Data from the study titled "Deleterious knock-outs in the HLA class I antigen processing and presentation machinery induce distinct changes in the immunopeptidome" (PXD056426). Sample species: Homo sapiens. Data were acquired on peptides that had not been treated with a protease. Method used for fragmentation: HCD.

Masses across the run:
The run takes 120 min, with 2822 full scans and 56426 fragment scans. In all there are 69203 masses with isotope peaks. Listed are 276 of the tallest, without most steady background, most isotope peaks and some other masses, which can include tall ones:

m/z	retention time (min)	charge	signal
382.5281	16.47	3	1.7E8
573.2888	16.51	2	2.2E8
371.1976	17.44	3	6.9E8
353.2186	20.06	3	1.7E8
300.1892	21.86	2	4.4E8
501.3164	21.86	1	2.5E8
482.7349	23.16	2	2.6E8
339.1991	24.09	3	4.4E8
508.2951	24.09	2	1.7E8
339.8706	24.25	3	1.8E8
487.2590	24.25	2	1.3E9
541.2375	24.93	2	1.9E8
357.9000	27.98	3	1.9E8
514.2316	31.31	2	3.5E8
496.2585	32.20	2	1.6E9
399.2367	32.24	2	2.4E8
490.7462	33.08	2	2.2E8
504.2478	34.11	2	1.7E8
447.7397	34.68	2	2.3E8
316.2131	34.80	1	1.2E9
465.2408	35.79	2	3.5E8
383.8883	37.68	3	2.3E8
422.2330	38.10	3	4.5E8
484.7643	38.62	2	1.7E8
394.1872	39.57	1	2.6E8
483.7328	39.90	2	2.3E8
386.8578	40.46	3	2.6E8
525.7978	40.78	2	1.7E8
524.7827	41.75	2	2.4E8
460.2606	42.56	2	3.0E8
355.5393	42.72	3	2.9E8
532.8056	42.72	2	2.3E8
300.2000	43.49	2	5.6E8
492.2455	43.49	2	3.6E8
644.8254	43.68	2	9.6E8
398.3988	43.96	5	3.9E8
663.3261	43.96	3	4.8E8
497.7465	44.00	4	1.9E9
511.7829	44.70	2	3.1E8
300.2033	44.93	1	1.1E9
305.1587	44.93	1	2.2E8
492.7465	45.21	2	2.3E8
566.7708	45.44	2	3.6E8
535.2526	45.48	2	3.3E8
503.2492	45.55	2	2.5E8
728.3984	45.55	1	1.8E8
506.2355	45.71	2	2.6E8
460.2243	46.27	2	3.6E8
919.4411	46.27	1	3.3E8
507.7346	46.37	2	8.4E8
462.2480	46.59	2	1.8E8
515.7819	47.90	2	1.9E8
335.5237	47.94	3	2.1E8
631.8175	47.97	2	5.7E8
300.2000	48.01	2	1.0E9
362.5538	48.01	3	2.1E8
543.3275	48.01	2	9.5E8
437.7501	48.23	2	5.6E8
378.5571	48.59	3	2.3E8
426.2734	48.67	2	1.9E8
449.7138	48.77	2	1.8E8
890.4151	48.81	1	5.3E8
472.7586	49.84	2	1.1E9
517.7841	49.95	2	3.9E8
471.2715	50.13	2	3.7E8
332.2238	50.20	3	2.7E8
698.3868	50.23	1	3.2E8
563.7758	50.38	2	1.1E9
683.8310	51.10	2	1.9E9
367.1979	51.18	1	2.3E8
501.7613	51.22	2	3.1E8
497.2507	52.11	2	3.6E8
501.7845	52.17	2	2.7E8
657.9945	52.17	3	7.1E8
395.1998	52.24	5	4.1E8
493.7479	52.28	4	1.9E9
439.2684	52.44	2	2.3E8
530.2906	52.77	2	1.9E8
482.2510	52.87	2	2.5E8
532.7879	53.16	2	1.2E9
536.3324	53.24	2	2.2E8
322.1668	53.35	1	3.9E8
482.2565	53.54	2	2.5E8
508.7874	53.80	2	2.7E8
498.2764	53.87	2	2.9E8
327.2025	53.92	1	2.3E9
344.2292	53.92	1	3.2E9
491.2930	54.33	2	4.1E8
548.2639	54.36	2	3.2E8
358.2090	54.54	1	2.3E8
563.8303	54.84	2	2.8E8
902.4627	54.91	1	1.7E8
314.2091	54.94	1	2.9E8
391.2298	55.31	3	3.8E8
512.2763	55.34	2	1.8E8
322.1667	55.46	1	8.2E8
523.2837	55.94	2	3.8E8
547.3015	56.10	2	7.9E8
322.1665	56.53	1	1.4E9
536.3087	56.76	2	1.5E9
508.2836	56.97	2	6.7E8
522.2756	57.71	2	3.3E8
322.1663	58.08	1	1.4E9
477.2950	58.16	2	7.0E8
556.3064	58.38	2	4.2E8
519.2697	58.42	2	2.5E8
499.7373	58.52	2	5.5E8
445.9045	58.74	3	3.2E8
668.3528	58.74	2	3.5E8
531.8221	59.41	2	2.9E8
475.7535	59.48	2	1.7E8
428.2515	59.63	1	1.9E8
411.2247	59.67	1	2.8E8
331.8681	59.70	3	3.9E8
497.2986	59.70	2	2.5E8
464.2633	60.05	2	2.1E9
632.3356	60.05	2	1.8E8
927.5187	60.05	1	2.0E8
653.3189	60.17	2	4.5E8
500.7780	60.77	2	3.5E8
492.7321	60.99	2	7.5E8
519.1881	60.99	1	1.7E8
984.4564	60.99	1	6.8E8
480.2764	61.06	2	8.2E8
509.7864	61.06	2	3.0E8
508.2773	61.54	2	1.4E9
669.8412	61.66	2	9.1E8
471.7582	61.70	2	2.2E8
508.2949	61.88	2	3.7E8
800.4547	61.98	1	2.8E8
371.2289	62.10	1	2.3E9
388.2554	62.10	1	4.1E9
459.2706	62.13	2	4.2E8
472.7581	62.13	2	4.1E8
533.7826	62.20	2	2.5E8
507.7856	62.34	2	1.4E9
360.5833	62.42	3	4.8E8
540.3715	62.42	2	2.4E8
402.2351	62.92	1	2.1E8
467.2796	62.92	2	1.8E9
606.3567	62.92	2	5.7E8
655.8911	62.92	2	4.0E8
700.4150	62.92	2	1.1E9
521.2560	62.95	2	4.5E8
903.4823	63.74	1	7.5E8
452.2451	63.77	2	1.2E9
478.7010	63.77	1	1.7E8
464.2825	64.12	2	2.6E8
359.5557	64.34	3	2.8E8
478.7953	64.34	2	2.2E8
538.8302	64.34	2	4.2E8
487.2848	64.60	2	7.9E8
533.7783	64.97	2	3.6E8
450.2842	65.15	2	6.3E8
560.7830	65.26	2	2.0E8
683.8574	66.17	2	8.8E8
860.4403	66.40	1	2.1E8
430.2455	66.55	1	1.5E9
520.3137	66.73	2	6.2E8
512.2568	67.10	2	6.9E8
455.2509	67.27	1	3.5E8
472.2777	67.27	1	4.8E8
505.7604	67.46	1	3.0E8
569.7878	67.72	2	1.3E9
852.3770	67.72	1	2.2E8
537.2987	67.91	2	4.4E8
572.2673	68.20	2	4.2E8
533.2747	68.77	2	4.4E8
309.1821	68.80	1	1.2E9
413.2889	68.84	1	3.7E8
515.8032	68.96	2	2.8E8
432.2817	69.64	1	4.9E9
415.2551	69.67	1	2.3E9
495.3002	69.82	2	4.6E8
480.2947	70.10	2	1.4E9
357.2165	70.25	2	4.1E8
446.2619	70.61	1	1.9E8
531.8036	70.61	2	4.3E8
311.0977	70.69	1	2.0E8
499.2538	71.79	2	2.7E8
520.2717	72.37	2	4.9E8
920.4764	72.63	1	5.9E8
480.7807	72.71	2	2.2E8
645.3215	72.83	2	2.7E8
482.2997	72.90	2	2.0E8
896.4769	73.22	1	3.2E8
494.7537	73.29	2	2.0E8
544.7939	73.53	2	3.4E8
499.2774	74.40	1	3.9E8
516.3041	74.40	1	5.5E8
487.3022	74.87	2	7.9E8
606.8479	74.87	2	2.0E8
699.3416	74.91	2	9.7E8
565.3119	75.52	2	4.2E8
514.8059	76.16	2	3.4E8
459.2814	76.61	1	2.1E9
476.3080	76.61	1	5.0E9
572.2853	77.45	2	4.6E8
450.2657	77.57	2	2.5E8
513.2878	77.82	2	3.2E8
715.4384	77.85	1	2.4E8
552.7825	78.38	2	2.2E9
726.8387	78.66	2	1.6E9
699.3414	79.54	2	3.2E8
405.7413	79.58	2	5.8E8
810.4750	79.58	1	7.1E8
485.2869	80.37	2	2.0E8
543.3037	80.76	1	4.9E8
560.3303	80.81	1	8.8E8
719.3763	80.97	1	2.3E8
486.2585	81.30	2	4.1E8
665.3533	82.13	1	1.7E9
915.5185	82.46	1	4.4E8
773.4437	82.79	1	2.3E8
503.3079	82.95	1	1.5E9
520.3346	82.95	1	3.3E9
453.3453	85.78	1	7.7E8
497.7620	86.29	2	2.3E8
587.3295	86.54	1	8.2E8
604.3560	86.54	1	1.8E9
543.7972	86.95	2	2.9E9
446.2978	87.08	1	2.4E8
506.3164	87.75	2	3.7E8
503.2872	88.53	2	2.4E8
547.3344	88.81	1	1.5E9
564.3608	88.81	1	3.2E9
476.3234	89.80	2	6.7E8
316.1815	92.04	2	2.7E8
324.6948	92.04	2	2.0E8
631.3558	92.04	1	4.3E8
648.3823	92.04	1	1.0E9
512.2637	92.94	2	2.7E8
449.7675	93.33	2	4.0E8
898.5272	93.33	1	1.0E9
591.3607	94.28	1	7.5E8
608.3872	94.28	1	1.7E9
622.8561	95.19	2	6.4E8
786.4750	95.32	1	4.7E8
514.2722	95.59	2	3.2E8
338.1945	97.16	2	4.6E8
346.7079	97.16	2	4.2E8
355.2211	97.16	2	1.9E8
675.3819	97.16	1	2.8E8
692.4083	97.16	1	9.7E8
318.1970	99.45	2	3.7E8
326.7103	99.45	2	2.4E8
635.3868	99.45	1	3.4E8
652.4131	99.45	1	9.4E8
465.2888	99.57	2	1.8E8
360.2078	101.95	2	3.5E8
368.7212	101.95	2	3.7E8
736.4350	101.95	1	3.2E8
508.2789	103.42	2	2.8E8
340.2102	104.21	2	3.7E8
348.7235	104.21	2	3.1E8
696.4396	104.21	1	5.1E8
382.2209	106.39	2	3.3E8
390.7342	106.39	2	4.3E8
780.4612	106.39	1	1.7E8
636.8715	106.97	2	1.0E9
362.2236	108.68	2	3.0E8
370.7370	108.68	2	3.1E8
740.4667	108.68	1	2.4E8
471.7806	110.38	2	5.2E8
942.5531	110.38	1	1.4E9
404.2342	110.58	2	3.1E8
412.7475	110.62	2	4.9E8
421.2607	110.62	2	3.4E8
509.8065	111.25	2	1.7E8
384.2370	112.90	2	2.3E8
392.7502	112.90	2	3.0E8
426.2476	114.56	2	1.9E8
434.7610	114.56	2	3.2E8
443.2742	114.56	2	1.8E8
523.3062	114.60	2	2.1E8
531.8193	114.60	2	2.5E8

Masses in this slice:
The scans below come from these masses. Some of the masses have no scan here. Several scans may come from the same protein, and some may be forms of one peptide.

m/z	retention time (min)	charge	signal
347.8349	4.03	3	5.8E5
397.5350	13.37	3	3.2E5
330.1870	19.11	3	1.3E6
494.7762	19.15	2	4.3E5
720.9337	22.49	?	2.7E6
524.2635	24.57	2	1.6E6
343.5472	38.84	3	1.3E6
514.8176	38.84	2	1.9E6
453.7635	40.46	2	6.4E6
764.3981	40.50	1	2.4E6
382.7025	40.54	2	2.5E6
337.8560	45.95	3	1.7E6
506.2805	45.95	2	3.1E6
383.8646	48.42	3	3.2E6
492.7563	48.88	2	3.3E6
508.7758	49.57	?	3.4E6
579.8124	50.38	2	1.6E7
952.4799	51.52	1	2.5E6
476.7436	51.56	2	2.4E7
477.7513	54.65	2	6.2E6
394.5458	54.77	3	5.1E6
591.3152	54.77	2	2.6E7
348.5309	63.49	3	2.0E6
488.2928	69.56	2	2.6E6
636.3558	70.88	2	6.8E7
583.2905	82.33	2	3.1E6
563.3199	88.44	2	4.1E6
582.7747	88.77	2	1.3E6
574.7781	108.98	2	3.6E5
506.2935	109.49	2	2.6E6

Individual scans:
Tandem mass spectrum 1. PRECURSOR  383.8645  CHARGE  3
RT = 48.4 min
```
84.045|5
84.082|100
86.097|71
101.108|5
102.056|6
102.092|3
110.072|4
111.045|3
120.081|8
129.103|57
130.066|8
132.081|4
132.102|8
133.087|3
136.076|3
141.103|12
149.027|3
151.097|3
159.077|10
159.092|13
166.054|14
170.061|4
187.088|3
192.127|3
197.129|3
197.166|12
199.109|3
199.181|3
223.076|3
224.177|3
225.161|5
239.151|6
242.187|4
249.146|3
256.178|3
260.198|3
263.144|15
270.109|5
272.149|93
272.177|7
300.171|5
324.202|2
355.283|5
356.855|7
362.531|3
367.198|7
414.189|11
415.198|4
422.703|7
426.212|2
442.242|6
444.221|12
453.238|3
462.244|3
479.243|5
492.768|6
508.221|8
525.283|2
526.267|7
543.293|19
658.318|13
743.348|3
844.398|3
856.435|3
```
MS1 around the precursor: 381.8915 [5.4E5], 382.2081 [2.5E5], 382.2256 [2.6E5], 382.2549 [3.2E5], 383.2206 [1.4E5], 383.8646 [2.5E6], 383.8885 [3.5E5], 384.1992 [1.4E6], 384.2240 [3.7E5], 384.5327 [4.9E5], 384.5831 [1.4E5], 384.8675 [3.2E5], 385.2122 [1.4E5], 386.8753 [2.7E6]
What each peak is: y(1) (166.054) | y(2) (223.076) | y(4) (508.221) | b(2) (242.187) | b(4) (543.293) | b(4)++ (272.149) | b(8)++ (492.768) | y(2)-CH4SO (159.077) | y(4)-CH4SO (444.221) | y(6)-CH4SO (658.318) | y(7)-CH4SO (844.398) | b(2)-H2O (224.177) | b(2)-NH3 (225.161) | b(4)-H2O (525.283) | b(4)-NH3 (526.267) | b(4)-H2O++ (263.144) | a(1) (101.108) | parent-CH4SO+++ (362.531) | int VR (256.178) | int LW-CO (272.177) | int LW (300.171) | int LWD (415.198) | int VREG (442.242) | imm(E-H2O) (84.045) | imm(K-NH3) (84.082) | imm(L/I) (86.097) | imm(E) (102.056) | imm(W) (159.092)
Peptide candidates:
* KLWDVREGM[+15.9949]: 0.95
* KLWDIRDGM[+15.9949]: 0.05
The fragments do not clearly separate these candidates.

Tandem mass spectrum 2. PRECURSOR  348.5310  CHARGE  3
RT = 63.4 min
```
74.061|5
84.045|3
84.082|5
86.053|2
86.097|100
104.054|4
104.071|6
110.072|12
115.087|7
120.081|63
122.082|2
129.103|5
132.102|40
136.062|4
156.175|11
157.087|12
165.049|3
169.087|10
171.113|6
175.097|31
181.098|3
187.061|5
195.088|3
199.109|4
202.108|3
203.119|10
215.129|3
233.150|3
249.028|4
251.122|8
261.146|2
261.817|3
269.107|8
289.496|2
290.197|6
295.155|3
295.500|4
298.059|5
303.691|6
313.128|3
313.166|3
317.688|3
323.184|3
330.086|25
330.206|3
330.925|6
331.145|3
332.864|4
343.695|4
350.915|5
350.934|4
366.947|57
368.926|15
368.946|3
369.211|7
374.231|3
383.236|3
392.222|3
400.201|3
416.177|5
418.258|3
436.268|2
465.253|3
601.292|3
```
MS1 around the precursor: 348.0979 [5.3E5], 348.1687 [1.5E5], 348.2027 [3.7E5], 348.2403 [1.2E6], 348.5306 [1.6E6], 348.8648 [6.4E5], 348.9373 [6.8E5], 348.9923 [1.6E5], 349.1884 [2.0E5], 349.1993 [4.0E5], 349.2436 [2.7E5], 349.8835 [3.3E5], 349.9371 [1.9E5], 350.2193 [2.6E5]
What each peak is: y(1) (132.102) | y(2) (233.150) | y(3) (330.206) | y(7)++ (383.236) | b(3) (416.177) | b(5) (601.292) | y(7)-H2O++ (374.231) | a(2) (251.122) | int PT-CO (171.113) | int PT-H2O (181.098) | int HG (195.088) | int PT (199.109) | int MH (269.107) | int HGK (323.184) | int HGKI (436.268) | imm(T) (74.061) | imm(K-NH3) (84.082) | imm(L/I) (86.097) | imm(M) (104.054) | imm(H) (110.072) | imm(F) (120.081)
Peptide candidates:
* FMHGKIPTL: 0.99

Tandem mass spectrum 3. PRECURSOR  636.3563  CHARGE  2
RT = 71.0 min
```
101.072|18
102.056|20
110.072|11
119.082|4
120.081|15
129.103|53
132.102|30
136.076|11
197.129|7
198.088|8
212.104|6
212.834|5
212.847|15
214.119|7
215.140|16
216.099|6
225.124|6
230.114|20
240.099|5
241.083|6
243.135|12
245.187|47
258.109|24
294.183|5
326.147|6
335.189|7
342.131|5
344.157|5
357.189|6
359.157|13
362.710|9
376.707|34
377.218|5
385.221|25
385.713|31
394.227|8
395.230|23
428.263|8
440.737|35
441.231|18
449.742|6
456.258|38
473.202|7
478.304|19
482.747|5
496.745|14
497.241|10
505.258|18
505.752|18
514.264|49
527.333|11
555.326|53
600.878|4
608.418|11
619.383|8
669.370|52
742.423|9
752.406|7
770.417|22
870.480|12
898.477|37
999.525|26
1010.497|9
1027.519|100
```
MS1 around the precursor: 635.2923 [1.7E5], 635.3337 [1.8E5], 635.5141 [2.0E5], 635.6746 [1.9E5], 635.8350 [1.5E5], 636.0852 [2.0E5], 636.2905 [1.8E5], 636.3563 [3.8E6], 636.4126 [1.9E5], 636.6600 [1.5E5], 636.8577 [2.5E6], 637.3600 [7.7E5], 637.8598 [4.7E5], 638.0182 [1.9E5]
What each peak is: y(1) (132.102) | y(2) (245.187) | b(3) (357.189) | b(4) (456.258) | b(5) (555.326) | b(6) (669.370) | b(6)++ (335.189) | b(7) (770.417) | b(7)++ (385.713) | b(8) (898.477) | b(8)++ (449.742) | b(9) (1027.519) | b(9)++ (514.264) | b(7)-H2O (752.406) | b(7)-H2O++ (376.707) | b(8)-H2O++ (440.737) | b(8)-NH3++ (441.231) | b(9)-NH3 (1010.497) | b(9)-H2O++ (505.258) | b(9)-NH3++ (505.752) | a(4) (428.263) | a(5) (527.333) | a(7) (742.423) | a(8) (870.480) | a(9) (999.525) | int NT-H2O (198.088) | int TQ-H2O (212.104) | int VN (214.119) | int EL-CO (215.140) | int NT (216.099) | int EL-H2O (225.124) | int TQ (230.114) | int QE-H2O (240.099) | int EL (243.135) | int QE (258.109) | int NTQ-H2O (326.147) | int NTQ (344.157) | int TQE (359.157) | int NTQE (473.202) | imm(Q) (101.072) | imm(E) (102.056)
Peptide candidates:
* REAVVNTQELL: 0.99

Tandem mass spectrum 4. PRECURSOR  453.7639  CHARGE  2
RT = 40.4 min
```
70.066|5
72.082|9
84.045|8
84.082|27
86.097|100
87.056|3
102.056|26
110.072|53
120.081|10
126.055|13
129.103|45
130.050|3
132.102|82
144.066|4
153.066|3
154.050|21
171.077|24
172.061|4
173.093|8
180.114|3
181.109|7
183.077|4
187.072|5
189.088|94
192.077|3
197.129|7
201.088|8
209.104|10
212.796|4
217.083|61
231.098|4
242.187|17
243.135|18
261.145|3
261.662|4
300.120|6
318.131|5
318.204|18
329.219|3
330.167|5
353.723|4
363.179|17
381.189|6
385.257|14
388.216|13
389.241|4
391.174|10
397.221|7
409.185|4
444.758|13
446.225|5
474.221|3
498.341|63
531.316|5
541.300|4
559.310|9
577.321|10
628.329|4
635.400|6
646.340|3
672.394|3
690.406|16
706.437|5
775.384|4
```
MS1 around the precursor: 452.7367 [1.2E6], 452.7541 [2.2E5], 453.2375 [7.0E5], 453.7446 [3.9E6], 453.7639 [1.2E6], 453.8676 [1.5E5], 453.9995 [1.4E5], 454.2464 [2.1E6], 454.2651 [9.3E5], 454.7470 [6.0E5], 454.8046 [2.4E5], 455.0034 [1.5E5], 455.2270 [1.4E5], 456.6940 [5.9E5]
What each peak is: y(1) (132.102) | y(4) (498.341) | y(5) (635.400) | y(5)++ (318.204) | y(6) (706.437) | y(6)++ (353.723) | y(7)++ (389.241) | b(2) (201.088) | b(4) (409.185) | b(7)++ (388.216) | b(2)-H2O (183.077) | b(4)-H2O (391.174) | a(1) (102.056) | a(2) (173.093) | a(4) (381.189) | parent-H2O++ (444.758) | int AH-CO (181.109) | int AH (209.104) | imm(P) (70.066) | imm(E-H2O) (84.045) | imm(L/I) (86.097) | imm(H) (110.072)
Peptide candidates:
* EAAHPIRL: 0.99

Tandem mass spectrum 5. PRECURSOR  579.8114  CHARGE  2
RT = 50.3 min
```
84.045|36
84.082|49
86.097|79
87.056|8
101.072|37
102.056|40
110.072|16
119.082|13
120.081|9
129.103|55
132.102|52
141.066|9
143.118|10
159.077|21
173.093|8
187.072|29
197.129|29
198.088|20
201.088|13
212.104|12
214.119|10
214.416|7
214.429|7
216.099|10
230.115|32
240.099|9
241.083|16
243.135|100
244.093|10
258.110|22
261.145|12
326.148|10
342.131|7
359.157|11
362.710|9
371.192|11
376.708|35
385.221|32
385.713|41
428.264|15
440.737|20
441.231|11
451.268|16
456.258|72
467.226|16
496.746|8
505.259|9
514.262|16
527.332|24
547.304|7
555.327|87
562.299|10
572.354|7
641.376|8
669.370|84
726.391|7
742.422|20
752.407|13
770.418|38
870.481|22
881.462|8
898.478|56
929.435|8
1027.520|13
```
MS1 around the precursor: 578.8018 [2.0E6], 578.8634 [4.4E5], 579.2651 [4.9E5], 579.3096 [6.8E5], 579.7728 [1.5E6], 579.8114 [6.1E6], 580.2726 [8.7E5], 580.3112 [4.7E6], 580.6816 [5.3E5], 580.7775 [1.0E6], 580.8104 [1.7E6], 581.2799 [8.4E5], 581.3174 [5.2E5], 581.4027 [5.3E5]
Relative to scan 3, this peptide measures about 113.09 Da lighter. The peaks in common include scan 3's b(5), b(6), b(7), b(7)++, b(8), b(9), b(9)++ and y(1).
What each peak is: y(1) (132.102) | y(2) (261.145) | b(4) (456.258) | b(5) (555.327) | b(6) (669.370) | b(7) (770.418) | b(7)++ (385.713) | b(8) (898.478) | b(9) (1027.520) | b(9)++ (514.262) | y(2)-H2O (243.135) | y(3)-H2O (371.192) | b(7)-H2O (752.407) | b(7)-H2O++ (376.708) | b(8)-H2O++ (440.737) | b(8)-NH3++ (441.231) | b(9)-H2O++ (505.259) | a(4) (428.264) | a(5) (527.332) | a(6) (641.376) | a(7) (742.422) | a(8) (870.481) | int EA-CO (173.093) | int NT-H2O (198.088) | int EA (201.088) | int TQ-H2O (212.104) | int VN (214.119) | int NT (216.099) | int TQ (230.115) | int QE-H2O (240.099) | int QE (258.110) | int TQE (359.157) | imm(E-H2O) (84.045) | imm(L/I) (86.097) | imm(N) (87.056) | imm(Q) (101.072) | imm(E) (102.056)
Peptide candidates:
* REAVVNTQEL: 0.99

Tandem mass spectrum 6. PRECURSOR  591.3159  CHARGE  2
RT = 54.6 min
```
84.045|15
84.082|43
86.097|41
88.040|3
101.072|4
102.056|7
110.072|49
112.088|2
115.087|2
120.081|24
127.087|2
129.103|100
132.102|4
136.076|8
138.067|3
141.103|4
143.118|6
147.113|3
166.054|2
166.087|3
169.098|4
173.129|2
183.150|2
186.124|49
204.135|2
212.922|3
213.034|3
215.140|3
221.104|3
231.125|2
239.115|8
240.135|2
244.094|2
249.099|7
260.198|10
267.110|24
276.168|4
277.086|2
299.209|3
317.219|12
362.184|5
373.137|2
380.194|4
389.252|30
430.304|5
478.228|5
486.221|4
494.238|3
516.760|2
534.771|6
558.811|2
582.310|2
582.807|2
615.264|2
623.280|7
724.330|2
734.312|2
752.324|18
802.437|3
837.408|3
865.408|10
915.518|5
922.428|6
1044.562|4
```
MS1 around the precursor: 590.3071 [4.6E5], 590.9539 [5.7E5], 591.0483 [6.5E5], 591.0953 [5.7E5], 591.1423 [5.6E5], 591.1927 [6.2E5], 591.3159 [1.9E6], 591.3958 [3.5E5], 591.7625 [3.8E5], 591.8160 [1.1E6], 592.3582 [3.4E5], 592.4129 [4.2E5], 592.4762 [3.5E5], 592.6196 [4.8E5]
What each peak is: y(1) (132.102) | y(2) (260.198) | y(3) (317.219) | y(4) (430.304) | y(7) (802.437) | y(8) (915.518) | y(9) (1044.562) | b(2) (267.110) | b(3) (380.194) | b(4) (494.238) | b(5) (623.280) | b(6) (752.324) | b(7) (865.408) | b(8) (922.428) | y(3)-H2O (299.209) | b(2)-H2O (249.099) | b(3)-H2O (362.184) | b(6)-H2O (734.312) | b(9)-H2O++ (516.760) | a(2) (239.115) | a(6) (724.330) | a(7) (837.408) | parent-H2O++ (582.310) | int NEE (373.137) | int ELNE (486.221) | imm(E-H2O) (84.045) | imm(K-NH3) (84.082) | imm(L/I) (86.097) | imm(E) (102.056) | imm(H) (110.072) | parent-H2O++ iso1 (582.807)
Peptide candidates:
* HELNEEIGKL: 0.99

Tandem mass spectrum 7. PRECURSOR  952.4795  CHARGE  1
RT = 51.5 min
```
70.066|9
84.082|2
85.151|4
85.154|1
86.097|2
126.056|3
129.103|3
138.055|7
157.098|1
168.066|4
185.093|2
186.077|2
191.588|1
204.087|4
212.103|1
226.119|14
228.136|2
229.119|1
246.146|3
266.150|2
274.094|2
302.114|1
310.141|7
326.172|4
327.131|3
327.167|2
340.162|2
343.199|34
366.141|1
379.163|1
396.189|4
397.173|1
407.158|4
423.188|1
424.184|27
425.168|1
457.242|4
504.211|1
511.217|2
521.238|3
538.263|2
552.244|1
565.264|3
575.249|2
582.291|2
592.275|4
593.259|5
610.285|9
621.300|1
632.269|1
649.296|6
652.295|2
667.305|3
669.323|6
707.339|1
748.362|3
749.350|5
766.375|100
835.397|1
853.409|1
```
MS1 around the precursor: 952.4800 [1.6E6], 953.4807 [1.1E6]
What each peak is: y(2) (246.146) | y(3) (343.199) | y(4) (457.242) | y(6) (669.323) | y(7) (766.375) | y(8) (853.409) | b(6) (610.285) | b(7) (707.339) | b(8) (835.397) | y(2)-H2O (228.136) | y(6)-NH3 (652.295) | y(7)-H2O (748.362) | y(7)-NH3 (749.350) | b(6)-H2O (592.275) | b(6)-NH3 (593.259) | a(6) (582.291) | int SP-CO (157.098) | int SP (185.093) | int NP (212.103) | int PQ (226.119) | int PPD (310.141) | int PDN (327.131) | int NPQ (340.162) | int SPPD (397.173) | int PPDN (424.184) | int PPDNP (521.238) | int PDNPQ (552.244) | int PPDNPQ (649.296) | imm(P) (70.066)
Peptide candidates:
* VSPPDNPQV: 0.99

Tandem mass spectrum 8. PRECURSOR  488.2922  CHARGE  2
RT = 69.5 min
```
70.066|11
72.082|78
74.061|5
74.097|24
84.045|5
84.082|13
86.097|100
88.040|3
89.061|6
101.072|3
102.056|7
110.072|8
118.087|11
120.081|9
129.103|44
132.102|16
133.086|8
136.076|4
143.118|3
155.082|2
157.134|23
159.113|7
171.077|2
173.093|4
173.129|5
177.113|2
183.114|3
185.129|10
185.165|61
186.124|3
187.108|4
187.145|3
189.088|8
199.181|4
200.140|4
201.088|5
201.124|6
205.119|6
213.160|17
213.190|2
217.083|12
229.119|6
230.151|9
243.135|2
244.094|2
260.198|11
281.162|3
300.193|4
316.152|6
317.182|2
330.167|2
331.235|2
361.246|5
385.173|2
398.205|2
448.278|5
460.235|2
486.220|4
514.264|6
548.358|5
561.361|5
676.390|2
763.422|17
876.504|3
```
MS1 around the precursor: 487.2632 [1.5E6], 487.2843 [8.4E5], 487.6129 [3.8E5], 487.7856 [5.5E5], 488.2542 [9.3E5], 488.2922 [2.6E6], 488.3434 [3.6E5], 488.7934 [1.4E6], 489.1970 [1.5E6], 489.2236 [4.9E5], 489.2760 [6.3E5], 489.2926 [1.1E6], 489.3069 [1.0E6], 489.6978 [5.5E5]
What each peak is: y(1) (132.102) | y(2) (260.198) | y(3) (361.246) | y(4) (448.278) | y(5) (561.361) | y(6) (676.390) | y(7) (763.422) | y(8) (876.504) | b(2) (213.160) | b(3) (300.193) | a(2) (185.165) | int ST-H2O (171.077) | int LS-CO (173.129) | int LS-H2O (183.114) | int ST (189.088) | int LS (201.124) | int DL (229.119) | int TK (230.151) | int LSD (316.152) | int STK (317.182) | imm(V) (72.082) | imm(T) (74.061) | imm(K-NH3) (84.082) | imm(L/I) (86.097) | imm(D) (88.040)
Peptide candidates:
* VLSDLSTKL: 0.99

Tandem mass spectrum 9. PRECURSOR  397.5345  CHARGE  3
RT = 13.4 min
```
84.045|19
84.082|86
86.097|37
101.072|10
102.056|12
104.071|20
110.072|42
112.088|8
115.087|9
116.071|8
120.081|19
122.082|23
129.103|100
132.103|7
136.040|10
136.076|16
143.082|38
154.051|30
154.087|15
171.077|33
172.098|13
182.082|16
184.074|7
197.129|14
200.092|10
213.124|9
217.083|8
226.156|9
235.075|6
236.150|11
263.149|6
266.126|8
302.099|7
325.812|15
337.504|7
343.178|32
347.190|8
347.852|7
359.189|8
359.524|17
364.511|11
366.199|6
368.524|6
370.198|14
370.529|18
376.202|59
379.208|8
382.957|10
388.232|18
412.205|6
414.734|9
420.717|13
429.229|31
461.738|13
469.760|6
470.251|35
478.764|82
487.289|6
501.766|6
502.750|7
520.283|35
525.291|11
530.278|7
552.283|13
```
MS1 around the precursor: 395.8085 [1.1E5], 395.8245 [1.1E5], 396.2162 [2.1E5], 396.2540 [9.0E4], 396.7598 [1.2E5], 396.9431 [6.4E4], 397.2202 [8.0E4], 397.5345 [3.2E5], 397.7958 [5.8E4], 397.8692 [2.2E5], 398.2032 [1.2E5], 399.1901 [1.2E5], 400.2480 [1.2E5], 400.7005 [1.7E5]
What each peak is: y(3) (388.232) | y(4) (525.291) | y(4)++ (263.149) | y(6)++ (414.734) | y(7)++ (478.764) | y(8)++ (552.283) | y(8)+++ (368.524) | b(2) (235.075) | y(7)-NH3++ (470.251) | y(8)-CH4SO++ (520.283) | b(2)-CH4SO (171.077) | parent-CH4SO+++ (376.202) | imm(Q-NH3) (84.045) | imm(Q) (101.072) | imm(H) (110.072) | imm(R-NH3) (112.088) | imm(F) (120.081)
Peptide candidates:
* SM[+15.9949]QRFHNRV: 0.99

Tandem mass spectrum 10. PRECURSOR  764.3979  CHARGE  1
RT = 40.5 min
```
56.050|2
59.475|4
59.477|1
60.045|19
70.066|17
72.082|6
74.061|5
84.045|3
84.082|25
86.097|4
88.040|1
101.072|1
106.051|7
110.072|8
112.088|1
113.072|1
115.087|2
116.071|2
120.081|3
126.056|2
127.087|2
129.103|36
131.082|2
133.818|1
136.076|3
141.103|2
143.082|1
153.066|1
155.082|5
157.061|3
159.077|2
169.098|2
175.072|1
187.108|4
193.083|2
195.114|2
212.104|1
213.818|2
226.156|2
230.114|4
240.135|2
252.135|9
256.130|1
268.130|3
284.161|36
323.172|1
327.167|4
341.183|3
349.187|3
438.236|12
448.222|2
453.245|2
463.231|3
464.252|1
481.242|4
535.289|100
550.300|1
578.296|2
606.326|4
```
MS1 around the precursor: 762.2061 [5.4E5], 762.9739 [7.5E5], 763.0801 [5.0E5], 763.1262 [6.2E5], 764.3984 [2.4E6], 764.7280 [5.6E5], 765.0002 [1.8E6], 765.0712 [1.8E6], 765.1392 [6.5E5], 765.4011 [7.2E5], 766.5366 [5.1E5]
What each peak is: y(2) (187.108) | y(3) (284.161) | y(4) (341.183) | y(5) (438.236) | y(6) (535.289) | y(7) (606.326) | b(2) (159.077) | b(3) (230.114) | b(4) (327.167) | b(6) (481.242) | b(7) (578.296) | y(2)-H2O (169.098) | y(4)-H2O (323.172) | b(6)-H2O (463.231) | a(1) (60.045) | a(2) (131.082) | a(6) (453.245) | a(7) (550.300) | int AA-CO (115.087) | int PG-CO (127.087) | int AA (143.082) | int PG (155.082) | int PP (195.114) | int AAP (240.135) | int PPG (252.135) | int PPGP (349.187) | imm(P) (70.066)
Peptide candidates:
* SAAPPGPPA: 0.99

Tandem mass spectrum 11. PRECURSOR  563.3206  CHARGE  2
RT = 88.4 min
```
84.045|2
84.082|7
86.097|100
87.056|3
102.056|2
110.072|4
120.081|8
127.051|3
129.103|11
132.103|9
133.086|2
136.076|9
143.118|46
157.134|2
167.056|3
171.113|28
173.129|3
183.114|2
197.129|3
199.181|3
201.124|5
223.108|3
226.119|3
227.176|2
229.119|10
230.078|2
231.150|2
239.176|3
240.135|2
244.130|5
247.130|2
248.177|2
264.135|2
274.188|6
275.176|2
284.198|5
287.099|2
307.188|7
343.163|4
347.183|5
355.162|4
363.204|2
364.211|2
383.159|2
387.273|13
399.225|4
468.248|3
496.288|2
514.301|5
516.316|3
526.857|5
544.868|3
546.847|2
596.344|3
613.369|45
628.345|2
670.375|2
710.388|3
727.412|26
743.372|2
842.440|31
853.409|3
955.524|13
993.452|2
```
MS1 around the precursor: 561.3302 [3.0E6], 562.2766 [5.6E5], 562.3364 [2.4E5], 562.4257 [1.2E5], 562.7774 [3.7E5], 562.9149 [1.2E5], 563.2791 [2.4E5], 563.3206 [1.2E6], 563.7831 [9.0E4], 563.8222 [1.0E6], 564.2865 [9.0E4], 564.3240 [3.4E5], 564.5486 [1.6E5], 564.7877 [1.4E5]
What each peak is: y(2) (274.188) | y(3) (387.273) | y(4) (516.316) | y(5) (613.369) | y(5)++ (307.188) | y(6) (727.412) | y(6)++ (364.211) | y(7) (842.440) | y(8) (955.524) | b(2) (171.113) | b(3) (284.198) | b(4) (399.225) | y(5)-NH3 (596.344) | y(6)-NH3 (710.388) | a(2) (143.118) | int LL-CO (199.181) | int LD-CO (201.124) | int LL (227.176) | int LD (229.119) | int DN (230.078) | int LDN (343.163) | int PELR (496.288) | imm(E-H2O) (84.045) | imm(L/I) (86.097) | imm(N) (87.056) | imm(E) (102.056)
Peptide candidates:
* GLLDNPELRV: 0.99

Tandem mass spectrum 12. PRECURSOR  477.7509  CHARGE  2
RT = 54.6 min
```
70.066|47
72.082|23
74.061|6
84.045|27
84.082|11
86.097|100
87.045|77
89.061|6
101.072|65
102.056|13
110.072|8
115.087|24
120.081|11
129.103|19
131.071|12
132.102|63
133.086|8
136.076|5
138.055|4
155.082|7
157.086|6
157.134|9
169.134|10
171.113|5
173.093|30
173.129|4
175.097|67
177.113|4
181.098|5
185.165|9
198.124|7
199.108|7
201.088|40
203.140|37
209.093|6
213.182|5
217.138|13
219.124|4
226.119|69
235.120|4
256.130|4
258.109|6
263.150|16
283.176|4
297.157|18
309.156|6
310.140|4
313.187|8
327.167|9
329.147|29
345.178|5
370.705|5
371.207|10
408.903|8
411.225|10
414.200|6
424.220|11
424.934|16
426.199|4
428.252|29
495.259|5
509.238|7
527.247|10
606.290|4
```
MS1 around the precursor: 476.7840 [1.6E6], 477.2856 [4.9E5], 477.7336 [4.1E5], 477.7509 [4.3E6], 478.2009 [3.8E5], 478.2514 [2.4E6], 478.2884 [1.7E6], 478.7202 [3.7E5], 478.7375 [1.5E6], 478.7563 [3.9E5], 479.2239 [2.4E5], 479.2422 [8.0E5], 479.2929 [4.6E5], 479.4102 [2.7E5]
What each peak is: y(1) (132.102) | y(2) (203.140) | y(4) (428.252) | b(2) (201.088) | b(3) (329.147) | b(4) (426.199) | b(5) (527.247) | y(3)-H2O (313.187) | y(4)-NH3 (411.225) | b(5)-H2O (509.238) | b(6)-H2O (606.290) | a(2) (173.093) | int PQA (297.157) | int QPT-H2O (309.156) | int QPT (327.167) | int QPTP (424.220) | int PTPQA (495.259) | imm(P) (70.066) | imm(T) (74.061) | imm(E-H2O) (84.045) | imm(L/I) (86.097) | imm(Q) (101.072) | imm(E) (102.056)
Peptide candidates:
* AEQPTPQAL: 0.99

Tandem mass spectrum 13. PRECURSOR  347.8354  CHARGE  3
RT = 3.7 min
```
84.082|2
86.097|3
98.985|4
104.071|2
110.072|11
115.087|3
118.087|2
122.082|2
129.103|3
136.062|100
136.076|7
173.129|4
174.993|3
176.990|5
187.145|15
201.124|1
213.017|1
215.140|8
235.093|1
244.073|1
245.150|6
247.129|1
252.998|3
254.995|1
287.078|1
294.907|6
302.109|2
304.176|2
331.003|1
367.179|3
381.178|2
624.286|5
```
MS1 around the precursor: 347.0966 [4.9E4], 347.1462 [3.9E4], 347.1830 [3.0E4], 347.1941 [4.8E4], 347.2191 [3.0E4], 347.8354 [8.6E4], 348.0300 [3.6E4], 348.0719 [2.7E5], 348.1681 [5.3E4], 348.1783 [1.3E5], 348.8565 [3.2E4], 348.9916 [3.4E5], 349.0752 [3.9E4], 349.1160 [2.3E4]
What each peak is: y(1) (118.087) | b(6) (624.286) | b(7)++ (381.178) | imm(H) (110.072) | imm(Y) (136.076)
Peptide candidates:
* RESGGHHYV: 0.90

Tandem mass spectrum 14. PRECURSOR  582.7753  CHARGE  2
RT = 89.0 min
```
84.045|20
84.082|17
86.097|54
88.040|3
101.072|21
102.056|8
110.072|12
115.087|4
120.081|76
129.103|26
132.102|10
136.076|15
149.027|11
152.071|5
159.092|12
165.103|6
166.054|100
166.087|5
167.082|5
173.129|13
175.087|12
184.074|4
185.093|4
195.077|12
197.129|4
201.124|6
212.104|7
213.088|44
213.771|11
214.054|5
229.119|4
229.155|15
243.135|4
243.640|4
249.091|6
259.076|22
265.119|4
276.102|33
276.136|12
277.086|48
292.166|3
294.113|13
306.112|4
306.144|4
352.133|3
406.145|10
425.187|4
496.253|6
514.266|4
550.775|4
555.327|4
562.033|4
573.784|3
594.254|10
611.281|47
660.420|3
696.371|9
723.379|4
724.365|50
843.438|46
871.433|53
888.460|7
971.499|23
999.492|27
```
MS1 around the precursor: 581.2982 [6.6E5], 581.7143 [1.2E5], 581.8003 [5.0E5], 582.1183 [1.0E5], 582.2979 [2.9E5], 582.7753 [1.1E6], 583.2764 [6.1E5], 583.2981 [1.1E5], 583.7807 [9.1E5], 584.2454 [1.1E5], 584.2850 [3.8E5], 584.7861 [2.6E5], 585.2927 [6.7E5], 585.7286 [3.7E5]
What each peak is: y(1) (166.054) | y(2) (294.113) | b(4) (496.253) | b(5) (611.281) | b(5)++ (306.144) | b(6) (724.365) | b(7) (871.433) | b(8) (999.492) | y(2)-H2O (276.102) | y(2)-NH3 (277.086) | b(5)-NH3 (594.254) | a(1) (84.045) | a(2) (213.088) | a(6) (696.371) | a(7) (843.438) | a(8) (971.499) | parent-CH4SO++ (550.775) | int EV-CO (201.124) | int EV (229.119) | int FQ (276.136) | imm(L/I) (86.097) | imm(D) (88.040) | imm(Q) (101.072) | imm(E) (102.056) | imm(F) (120.081)
Peptide candidates:
* [-17.0265]-QEVRDLFQM[+15.9949]: 0.99

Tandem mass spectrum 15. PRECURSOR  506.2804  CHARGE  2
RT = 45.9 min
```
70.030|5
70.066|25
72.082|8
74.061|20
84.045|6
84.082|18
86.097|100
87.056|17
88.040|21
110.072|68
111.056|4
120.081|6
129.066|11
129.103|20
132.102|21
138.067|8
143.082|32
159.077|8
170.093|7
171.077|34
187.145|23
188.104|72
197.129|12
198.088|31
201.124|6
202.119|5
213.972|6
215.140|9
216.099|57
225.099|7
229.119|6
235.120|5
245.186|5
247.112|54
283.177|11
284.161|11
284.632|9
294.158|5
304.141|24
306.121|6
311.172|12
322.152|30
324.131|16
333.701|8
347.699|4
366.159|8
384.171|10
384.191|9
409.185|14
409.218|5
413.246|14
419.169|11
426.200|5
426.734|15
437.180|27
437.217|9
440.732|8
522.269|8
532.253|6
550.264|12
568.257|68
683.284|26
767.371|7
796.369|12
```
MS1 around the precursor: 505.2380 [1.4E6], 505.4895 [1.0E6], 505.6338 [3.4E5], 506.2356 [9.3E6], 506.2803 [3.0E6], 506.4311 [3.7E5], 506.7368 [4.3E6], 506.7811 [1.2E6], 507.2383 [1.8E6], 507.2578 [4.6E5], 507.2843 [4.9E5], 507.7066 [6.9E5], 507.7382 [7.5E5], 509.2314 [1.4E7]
What each peak is: y(1) (132.102) | y(2) (245.186) | y(7)++ (413.246) | b(3) (324.131) | b(4) (437.217) | b(7) (767.371) | b(7)++ (384.191) | b(8)++ (440.732) | b(3)-H2O (306.121) | a(2) (159.077) | a(4) (409.218) | imm(E-H2O) (84.045) | imm(K-NH3) (84.082) | imm(L/I) (86.097) | imm(D) (88.040) | imm(H) (110.072)
Peptide candidates:
* GEHLKSDLL: 0.99

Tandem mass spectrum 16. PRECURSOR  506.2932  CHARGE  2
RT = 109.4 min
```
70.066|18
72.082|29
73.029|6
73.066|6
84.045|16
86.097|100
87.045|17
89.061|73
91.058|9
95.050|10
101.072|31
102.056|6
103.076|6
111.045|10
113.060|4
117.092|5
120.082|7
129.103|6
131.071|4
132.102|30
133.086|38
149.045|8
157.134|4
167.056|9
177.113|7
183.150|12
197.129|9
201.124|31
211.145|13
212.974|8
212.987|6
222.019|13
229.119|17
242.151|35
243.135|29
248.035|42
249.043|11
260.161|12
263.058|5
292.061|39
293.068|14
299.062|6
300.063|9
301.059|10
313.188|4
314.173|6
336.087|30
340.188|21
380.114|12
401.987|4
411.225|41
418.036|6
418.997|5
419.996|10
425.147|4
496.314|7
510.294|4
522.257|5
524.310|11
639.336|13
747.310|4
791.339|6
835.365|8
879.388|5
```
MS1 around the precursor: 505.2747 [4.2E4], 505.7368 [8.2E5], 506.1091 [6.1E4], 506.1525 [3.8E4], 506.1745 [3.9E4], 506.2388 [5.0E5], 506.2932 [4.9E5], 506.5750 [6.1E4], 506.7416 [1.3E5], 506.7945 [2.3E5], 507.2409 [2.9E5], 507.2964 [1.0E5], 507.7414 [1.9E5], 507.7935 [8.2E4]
What each peak is: y(1) (132.102) | y(2) (260.161) | b(2) (229.119) | b(6) (639.336) | y(2)-H2O (242.151) | y(2)-NH3 (243.135) | a(2) (201.124) | int AIQ (313.188) | int LEA (314.173) | int EPL (340.188) | int PLEA (411.225) | int PLEAI (524.310) | imm(P) (70.066) | imm(V) (72.082) | imm(E-H2O) (84.045) | imm(L/I) (86.097) | imm(Q) (101.072) | imm(E) (102.056)
Peptide candidates:
* VEPLEAIQL: 0.75
* other: 0.25

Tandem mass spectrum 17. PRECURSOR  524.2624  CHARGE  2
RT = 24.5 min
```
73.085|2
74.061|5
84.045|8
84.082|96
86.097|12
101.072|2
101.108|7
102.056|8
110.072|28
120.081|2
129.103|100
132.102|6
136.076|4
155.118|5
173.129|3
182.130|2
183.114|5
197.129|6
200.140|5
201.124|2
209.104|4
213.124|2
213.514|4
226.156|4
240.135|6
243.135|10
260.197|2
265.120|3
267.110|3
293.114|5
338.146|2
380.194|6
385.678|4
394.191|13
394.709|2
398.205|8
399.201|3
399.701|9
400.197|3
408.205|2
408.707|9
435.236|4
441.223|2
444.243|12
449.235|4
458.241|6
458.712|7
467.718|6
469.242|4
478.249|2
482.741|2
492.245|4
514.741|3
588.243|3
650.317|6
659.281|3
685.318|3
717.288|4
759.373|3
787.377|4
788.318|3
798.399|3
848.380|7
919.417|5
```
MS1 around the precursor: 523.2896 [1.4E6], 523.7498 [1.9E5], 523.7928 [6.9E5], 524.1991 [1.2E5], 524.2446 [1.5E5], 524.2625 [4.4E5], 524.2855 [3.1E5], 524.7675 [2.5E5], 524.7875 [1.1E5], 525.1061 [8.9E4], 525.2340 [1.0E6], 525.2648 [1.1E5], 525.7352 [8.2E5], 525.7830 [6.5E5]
What each peak is: y(1) (132.102) | y(3) (398.205) | y(4) (469.242) | y(6) (685.318) | y(7) (848.380) | y(8) (919.417) | b(2) (200.140) | b(6) (650.317) | b(7) (787.377) | b(7)++ (394.191) | b(8)++ (458.712) | y(2)-H2O (243.135) | y(3)-H2O (380.194) | b(2)-H2O (182.130) | b(2)-NH3 (183.114) | b(7)-NH3++ (385.678) | a(1) (101.108) | int EAH (338.146) | imm(E-H2O) (84.045) | imm(K-NH3) (84.082) | imm(L/I) (86.097) | imm(E) (102.056) | imm(H) (110.072) | imm(Y) (136.076)
Peptide candidates:
* KAYSEAHEI: 0.99

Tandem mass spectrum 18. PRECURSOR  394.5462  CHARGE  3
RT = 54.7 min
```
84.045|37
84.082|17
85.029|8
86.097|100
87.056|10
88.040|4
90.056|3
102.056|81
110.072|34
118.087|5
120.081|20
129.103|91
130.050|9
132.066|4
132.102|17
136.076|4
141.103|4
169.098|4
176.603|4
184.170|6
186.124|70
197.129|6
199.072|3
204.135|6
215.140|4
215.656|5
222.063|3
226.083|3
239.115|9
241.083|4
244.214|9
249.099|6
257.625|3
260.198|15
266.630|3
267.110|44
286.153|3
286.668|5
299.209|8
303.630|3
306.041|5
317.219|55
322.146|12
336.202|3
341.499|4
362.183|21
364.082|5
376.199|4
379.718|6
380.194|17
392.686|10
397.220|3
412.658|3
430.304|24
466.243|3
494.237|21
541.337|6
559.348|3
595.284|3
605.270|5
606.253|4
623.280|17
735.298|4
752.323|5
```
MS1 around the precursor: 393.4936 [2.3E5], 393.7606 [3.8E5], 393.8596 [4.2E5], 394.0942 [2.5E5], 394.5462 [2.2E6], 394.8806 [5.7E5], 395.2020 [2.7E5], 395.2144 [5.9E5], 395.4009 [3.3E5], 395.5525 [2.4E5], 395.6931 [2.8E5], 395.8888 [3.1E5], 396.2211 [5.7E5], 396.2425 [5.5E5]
The same neutral mass as scan 6, at another charge and at about the same time. Shared peaks include that scan's b(3), b(4), b(5), b(6), y(1), y(2), y(3) and y(4).
What each peak is: y(1) (132.102) | y(2) (260.198) | y(3) (317.219) | y(4) (430.304) | y(4)++ (215.656) | y(5) (559.348) | b(2) (267.110) | b(3) (380.194) | b(4) (494.237) | b(5) (623.280) | b(6) (752.323) | y(3)-H2O (299.209) | y(5)-H2O (541.337) | b(2)-H2O (249.099) | b(3)-H2O (362.183) | b(5)-H2O (605.270) | b(5)-NH3 (606.253) | b(5)-NH3++ (303.630) | b(6)-NH3 (735.298) | a(2) (239.115) | a(4) (466.243) | a(5) (595.284) | int GK (186.124) | imm(E-H2O) (84.045) | imm(K-NH3) (84.082) | imm(L/I) (86.097) | imm(N) (87.056) | imm(E) (102.056) | imm(H) (110.072)
Peptide candidates:
* HELNEEIGKL: 0.99

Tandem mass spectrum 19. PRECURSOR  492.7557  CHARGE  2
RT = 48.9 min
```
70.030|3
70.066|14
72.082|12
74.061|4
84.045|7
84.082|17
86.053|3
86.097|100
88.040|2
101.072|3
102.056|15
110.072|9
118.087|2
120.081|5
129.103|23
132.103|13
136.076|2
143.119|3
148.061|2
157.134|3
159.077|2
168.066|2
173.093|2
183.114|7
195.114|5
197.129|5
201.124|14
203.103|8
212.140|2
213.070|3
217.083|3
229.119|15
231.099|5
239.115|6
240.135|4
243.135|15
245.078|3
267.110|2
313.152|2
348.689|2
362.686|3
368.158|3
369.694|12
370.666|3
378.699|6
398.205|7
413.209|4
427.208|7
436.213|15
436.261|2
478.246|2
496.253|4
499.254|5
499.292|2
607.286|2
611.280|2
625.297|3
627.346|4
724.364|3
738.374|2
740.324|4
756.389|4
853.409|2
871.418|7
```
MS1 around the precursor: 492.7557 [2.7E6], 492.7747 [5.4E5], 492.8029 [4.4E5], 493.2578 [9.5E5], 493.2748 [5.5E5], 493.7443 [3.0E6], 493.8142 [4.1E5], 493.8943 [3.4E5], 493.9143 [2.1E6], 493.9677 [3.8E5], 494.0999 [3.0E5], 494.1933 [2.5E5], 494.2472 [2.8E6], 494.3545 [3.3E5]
What each peak is: y(1) (132.103) | y(3) (398.205) | y(4) (499.254) | y(5) (627.346) | y(6) (756.389) | y(6)++ (378.699) | y(7) (871.418) | y(7)++ (436.213) | b(2) (229.119) | b(6) (724.364) | b(6)++ (362.686) | b(7) (853.409) | b(7)++ (427.208) | y(2)-H2O (243.135) | y(6)-H2O (738.374) | y(6)-H2O++ (369.694) | a(2) (201.124) | int DE-CO (217.083) | int TH (239.115) | int DE (245.078) | int HE (267.110) | int THE (368.158) | int EKTH (496.253) | imm(T) (74.061) | imm(E-H2O) (84.045) | imm(K-NH3) (84.082) | imm(L/I) (86.097) | imm(D) (88.040) | imm(E) (102.056) | imm(H) (110.072)
Peptide candidates:
* LDEKTHEL: 0.99

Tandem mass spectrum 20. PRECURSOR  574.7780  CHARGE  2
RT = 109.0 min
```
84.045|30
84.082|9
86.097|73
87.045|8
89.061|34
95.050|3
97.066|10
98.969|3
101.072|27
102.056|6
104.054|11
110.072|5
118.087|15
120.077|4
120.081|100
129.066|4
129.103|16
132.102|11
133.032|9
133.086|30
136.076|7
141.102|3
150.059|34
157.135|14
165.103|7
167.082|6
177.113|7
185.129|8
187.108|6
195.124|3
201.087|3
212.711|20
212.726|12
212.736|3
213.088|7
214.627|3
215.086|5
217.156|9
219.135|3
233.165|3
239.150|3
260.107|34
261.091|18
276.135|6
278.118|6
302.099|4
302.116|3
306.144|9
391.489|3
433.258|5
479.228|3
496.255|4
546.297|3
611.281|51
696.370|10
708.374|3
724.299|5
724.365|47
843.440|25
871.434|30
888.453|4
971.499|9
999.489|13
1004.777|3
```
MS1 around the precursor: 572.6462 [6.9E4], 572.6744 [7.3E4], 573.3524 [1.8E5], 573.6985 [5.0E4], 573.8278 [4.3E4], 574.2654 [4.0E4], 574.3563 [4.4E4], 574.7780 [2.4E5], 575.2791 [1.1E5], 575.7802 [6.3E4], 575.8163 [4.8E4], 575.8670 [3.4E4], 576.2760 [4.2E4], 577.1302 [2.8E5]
Compared with scan 14, the neutral mass is about 15.99 Da lighter. Shared peaks include that scan's b(4), b(5), b(5)++, b(6), b(7) and b(8). Moved by the same mass: scan 14's y(1) to 150.059, y(2) to 278.118.
What each peak is: y(1) (150.059) | y(2) (278.118) | b(4) (496.255) | b(5) (611.281) | b(5)++ (306.144) | b(6) (724.365) | b(7) (871.434) | b(8) (999.489) | y(2)-H2O (260.107) | y(2)-NH3 (261.091) | b(4)-NH3 (479.228) | a(1) (84.045) | a(2) (213.088) | a(6) (696.370) | a(7) (843.440) | a(8) (971.499) | int FQ (276.135) | imm(L/I) (86.097) | imm(Q) (101.072) | imm(E) (102.056) | imm(M) (104.054) | imm(F) (120.081)
Peptide candidates:
* [-17.0265]-QEVRDLFQM: 0.99

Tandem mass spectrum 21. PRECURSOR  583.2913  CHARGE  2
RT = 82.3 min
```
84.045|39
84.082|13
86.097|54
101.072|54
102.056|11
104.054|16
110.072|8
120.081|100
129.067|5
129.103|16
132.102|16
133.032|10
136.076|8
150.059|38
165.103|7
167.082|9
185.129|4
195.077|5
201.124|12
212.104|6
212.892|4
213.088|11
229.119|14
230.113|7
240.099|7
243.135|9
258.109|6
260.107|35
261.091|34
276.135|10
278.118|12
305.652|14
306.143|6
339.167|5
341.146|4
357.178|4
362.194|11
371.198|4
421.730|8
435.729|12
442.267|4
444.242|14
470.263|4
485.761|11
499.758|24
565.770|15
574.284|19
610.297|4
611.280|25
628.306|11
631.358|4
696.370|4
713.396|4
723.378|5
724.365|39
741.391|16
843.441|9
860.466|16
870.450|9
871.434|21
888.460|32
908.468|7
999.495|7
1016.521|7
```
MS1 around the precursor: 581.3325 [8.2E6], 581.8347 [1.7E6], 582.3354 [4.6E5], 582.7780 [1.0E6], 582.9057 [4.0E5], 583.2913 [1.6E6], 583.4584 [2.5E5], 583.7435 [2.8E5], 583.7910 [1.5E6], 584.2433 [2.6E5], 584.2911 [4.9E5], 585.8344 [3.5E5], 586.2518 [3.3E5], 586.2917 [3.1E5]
Against scan 20, the neutral mass is about 17.03 Da heavier. The peaks in common include scan 20's y(1) and y(2). Shifted by that mass: scan 20's b(5) to 628.306, b(6) to 741.391, b(7) to 888.460, b(8) to 1016.521.
What each peak is: y(1) (150.059) | y(2) (278.118) | y(7) (908.468) | b(2) (258.109) | b(3) (357.178) | b(5) (628.306) | b(6) (741.391) | b(6)++ (371.198) | b(7) (888.460) | b(8) (1016.521) | y(2)-H2O (260.107) | y(2)-NH3 (261.091) | b(2)-H2O (240.099) | b(3)-H2O (339.167) | b(5)-H2O (610.297) | b(5)-NH3 (611.280) | b(5)-H2O++ (305.652) | b(5)-NH3++ (306.143) | b(6)-H2O (723.378) | b(6)-NH3 (724.365) | b(6)-H2O++ (362.194) | b(7)-H2O (870.450) | b(7)-NH3 (871.434) | b(7)-H2O++ (435.729) | b(8)-NH3 (999.495) | b(8)-H2O++ (499.758) | a(1) (101.072) | a(2) (230.113) | a(6) (713.396) | a(7) (860.466) | parent-H2O++ (574.284) | int EV-CO (201.124) | int EV (229.119) | int FQ (276.135) | imm(E-H2O) (84.045) | imm(L/I) (86.097) | imm(E) (102.056) | imm(M) (104.054) | imm(F) (120.081)
Peptide candidates:
* QEVRDLFQM: 0.99

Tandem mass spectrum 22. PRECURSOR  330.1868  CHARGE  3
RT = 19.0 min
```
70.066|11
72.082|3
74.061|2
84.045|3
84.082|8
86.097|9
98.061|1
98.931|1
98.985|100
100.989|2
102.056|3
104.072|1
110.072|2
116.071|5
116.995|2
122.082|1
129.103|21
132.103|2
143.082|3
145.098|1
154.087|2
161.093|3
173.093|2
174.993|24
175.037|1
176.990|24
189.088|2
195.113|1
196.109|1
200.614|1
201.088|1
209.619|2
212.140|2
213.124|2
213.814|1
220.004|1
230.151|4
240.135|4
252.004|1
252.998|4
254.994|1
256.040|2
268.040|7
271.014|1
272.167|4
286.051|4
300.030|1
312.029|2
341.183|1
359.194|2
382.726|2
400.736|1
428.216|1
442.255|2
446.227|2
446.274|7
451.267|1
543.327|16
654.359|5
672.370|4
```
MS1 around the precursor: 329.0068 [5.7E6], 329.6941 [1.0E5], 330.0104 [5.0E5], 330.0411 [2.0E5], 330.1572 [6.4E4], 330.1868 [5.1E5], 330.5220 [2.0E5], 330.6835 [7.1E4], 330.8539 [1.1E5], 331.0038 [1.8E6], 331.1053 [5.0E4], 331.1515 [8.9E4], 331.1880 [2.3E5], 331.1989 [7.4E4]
What each peak is: y(1) (132.103) | y(4) (446.274) | y(5) (543.327) | y(5)++ (272.167) | y(6) (672.370) | y(7)++ (400.736) | b(2) (189.088) | b(4) (446.227) | y(6)-H2O (654.359) | y(8)-H2O++ (442.255) | b(4)-H2O (428.216) | a(2) (161.093) | int TKE-H2O (341.183) | int TKE (359.194) | imm(P) (70.066) | imm(T) (74.061) | imm(E-H2O) (84.045) | imm(K-NH3) (84.082) | imm(L/I) (86.097) | imm(E) (102.056)
Peptide candidates:
* STKEPGRTL: 0.99

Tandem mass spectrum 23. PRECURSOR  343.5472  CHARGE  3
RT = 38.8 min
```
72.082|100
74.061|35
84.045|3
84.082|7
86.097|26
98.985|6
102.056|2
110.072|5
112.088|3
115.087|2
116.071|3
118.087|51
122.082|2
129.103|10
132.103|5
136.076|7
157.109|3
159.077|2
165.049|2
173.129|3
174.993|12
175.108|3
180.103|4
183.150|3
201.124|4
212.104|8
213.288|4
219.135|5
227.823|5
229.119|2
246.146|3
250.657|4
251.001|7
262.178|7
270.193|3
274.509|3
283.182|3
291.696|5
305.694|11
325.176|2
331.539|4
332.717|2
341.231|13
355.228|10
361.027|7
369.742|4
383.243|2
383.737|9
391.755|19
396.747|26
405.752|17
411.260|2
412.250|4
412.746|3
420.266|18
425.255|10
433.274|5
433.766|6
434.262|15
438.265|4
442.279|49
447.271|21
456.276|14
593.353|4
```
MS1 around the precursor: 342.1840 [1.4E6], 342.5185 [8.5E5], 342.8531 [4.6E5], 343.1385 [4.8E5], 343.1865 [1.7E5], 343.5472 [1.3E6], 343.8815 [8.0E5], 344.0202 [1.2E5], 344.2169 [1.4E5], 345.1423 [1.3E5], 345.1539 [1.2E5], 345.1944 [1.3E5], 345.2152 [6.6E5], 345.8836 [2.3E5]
What each peak is: y(1) (118.087) | y(2) (219.135) | b(2) (270.193) | b(4)++ (262.178) | b(5)++ (305.694) | b(6)++ (355.228) | b(7)++ (405.752) | b(8)++ (456.276) | y(2)-H2O (201.124) | b(5)-NH3 (593.353) | b(7)-H2O++ (396.747) | b(8)-H2O++ (447.271) | imm(V) (72.082) | imm(T) (74.061) | imm(L/I) (86.097) | imm(R-NH3) (112.088)
Peptide candidates:
* RLPRSVTTV: 0.99

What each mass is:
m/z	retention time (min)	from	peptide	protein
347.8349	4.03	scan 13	RESGGHHYV	UFSP2
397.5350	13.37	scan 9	SM[+15.9949]QRFHNRV	PRPF8
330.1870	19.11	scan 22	STKEPGRTL	ATXN2L
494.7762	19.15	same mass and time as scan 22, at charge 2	STKEPGRTL	ATXN2L
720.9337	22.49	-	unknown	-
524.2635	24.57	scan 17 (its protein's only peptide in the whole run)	KAYSEAHEI	YWHAG (rests on one peptide)
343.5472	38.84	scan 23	RLPRSVTTV	PRPF8
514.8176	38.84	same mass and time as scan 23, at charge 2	RLPRSVTTV	PRPF8
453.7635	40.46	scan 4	EAAHPIRL	PRPF8
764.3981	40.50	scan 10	SAAPPGPPA	ATXN2L
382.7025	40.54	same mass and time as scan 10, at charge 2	SAAPPGPPA	ATXN2L
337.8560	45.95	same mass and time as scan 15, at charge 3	GEHLKSDLL	MYH10
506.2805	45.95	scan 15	GEHLKSDLL	MYH10
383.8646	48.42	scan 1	KLWDVREGM[+15.9949]	GNB1
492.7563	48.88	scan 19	LDEKTHEL	PUS7L
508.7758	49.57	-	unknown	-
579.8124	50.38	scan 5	REAVVNTQEL	PRPF8
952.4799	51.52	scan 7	VSPPDNPQV	PRPF8
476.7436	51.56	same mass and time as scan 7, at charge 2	VSPPDNPQV	PRPF8
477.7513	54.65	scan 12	AEQPTPQAL	ATXN2L
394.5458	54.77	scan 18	HELNEEIGKL	LUC7L2 (or a close relative)
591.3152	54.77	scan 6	HELNEEIGKL	LUC7L2 (or a close relative)
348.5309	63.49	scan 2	FMHGKIPTL	PRPF8
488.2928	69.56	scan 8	VLSDLSTKL	UFSP2
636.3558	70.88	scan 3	REAVVNTQELL	PRPF8
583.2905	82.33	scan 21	QEVRDLFQM	UCK2
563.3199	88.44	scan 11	GLLDNPELRV	FBXO22
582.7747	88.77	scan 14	[-17.0265]-QEVRDLFQM[+15.9949]	UCK2
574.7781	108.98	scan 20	[-17.0265]-QEVRDLFQM	UCK2
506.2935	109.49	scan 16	VEPLEAIQL (uncertain)	PRPF8, if the peptide is right

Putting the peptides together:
- Scans 2, 3, 4, 5, 7, 9 and 23: 7 peptides of Pre-mRNA-processing-splicing factor 8 (PRPF8, Q6P2Q9). These scans cover residues 1080-1087, 1160-1168, 1236-1244, 1275-1285, 1561-1569 and 2131-2139 of its 2335 residues. Scan 16 may belong here too.
- Scans 8 and 13: 2 peptides of Ufm1-specific protease 2 (UFSP2, Q9NUQ7). These scans cover residues 38-46 and 136-144 of its 469 residues.
- Scans 10, 12 and 22: 3 peptides of Ataxin-2-like protein (ATXN2L, Q8WWM7). These scans cover residues 45-53, 510-518 and 845-853 of its 1075 residues.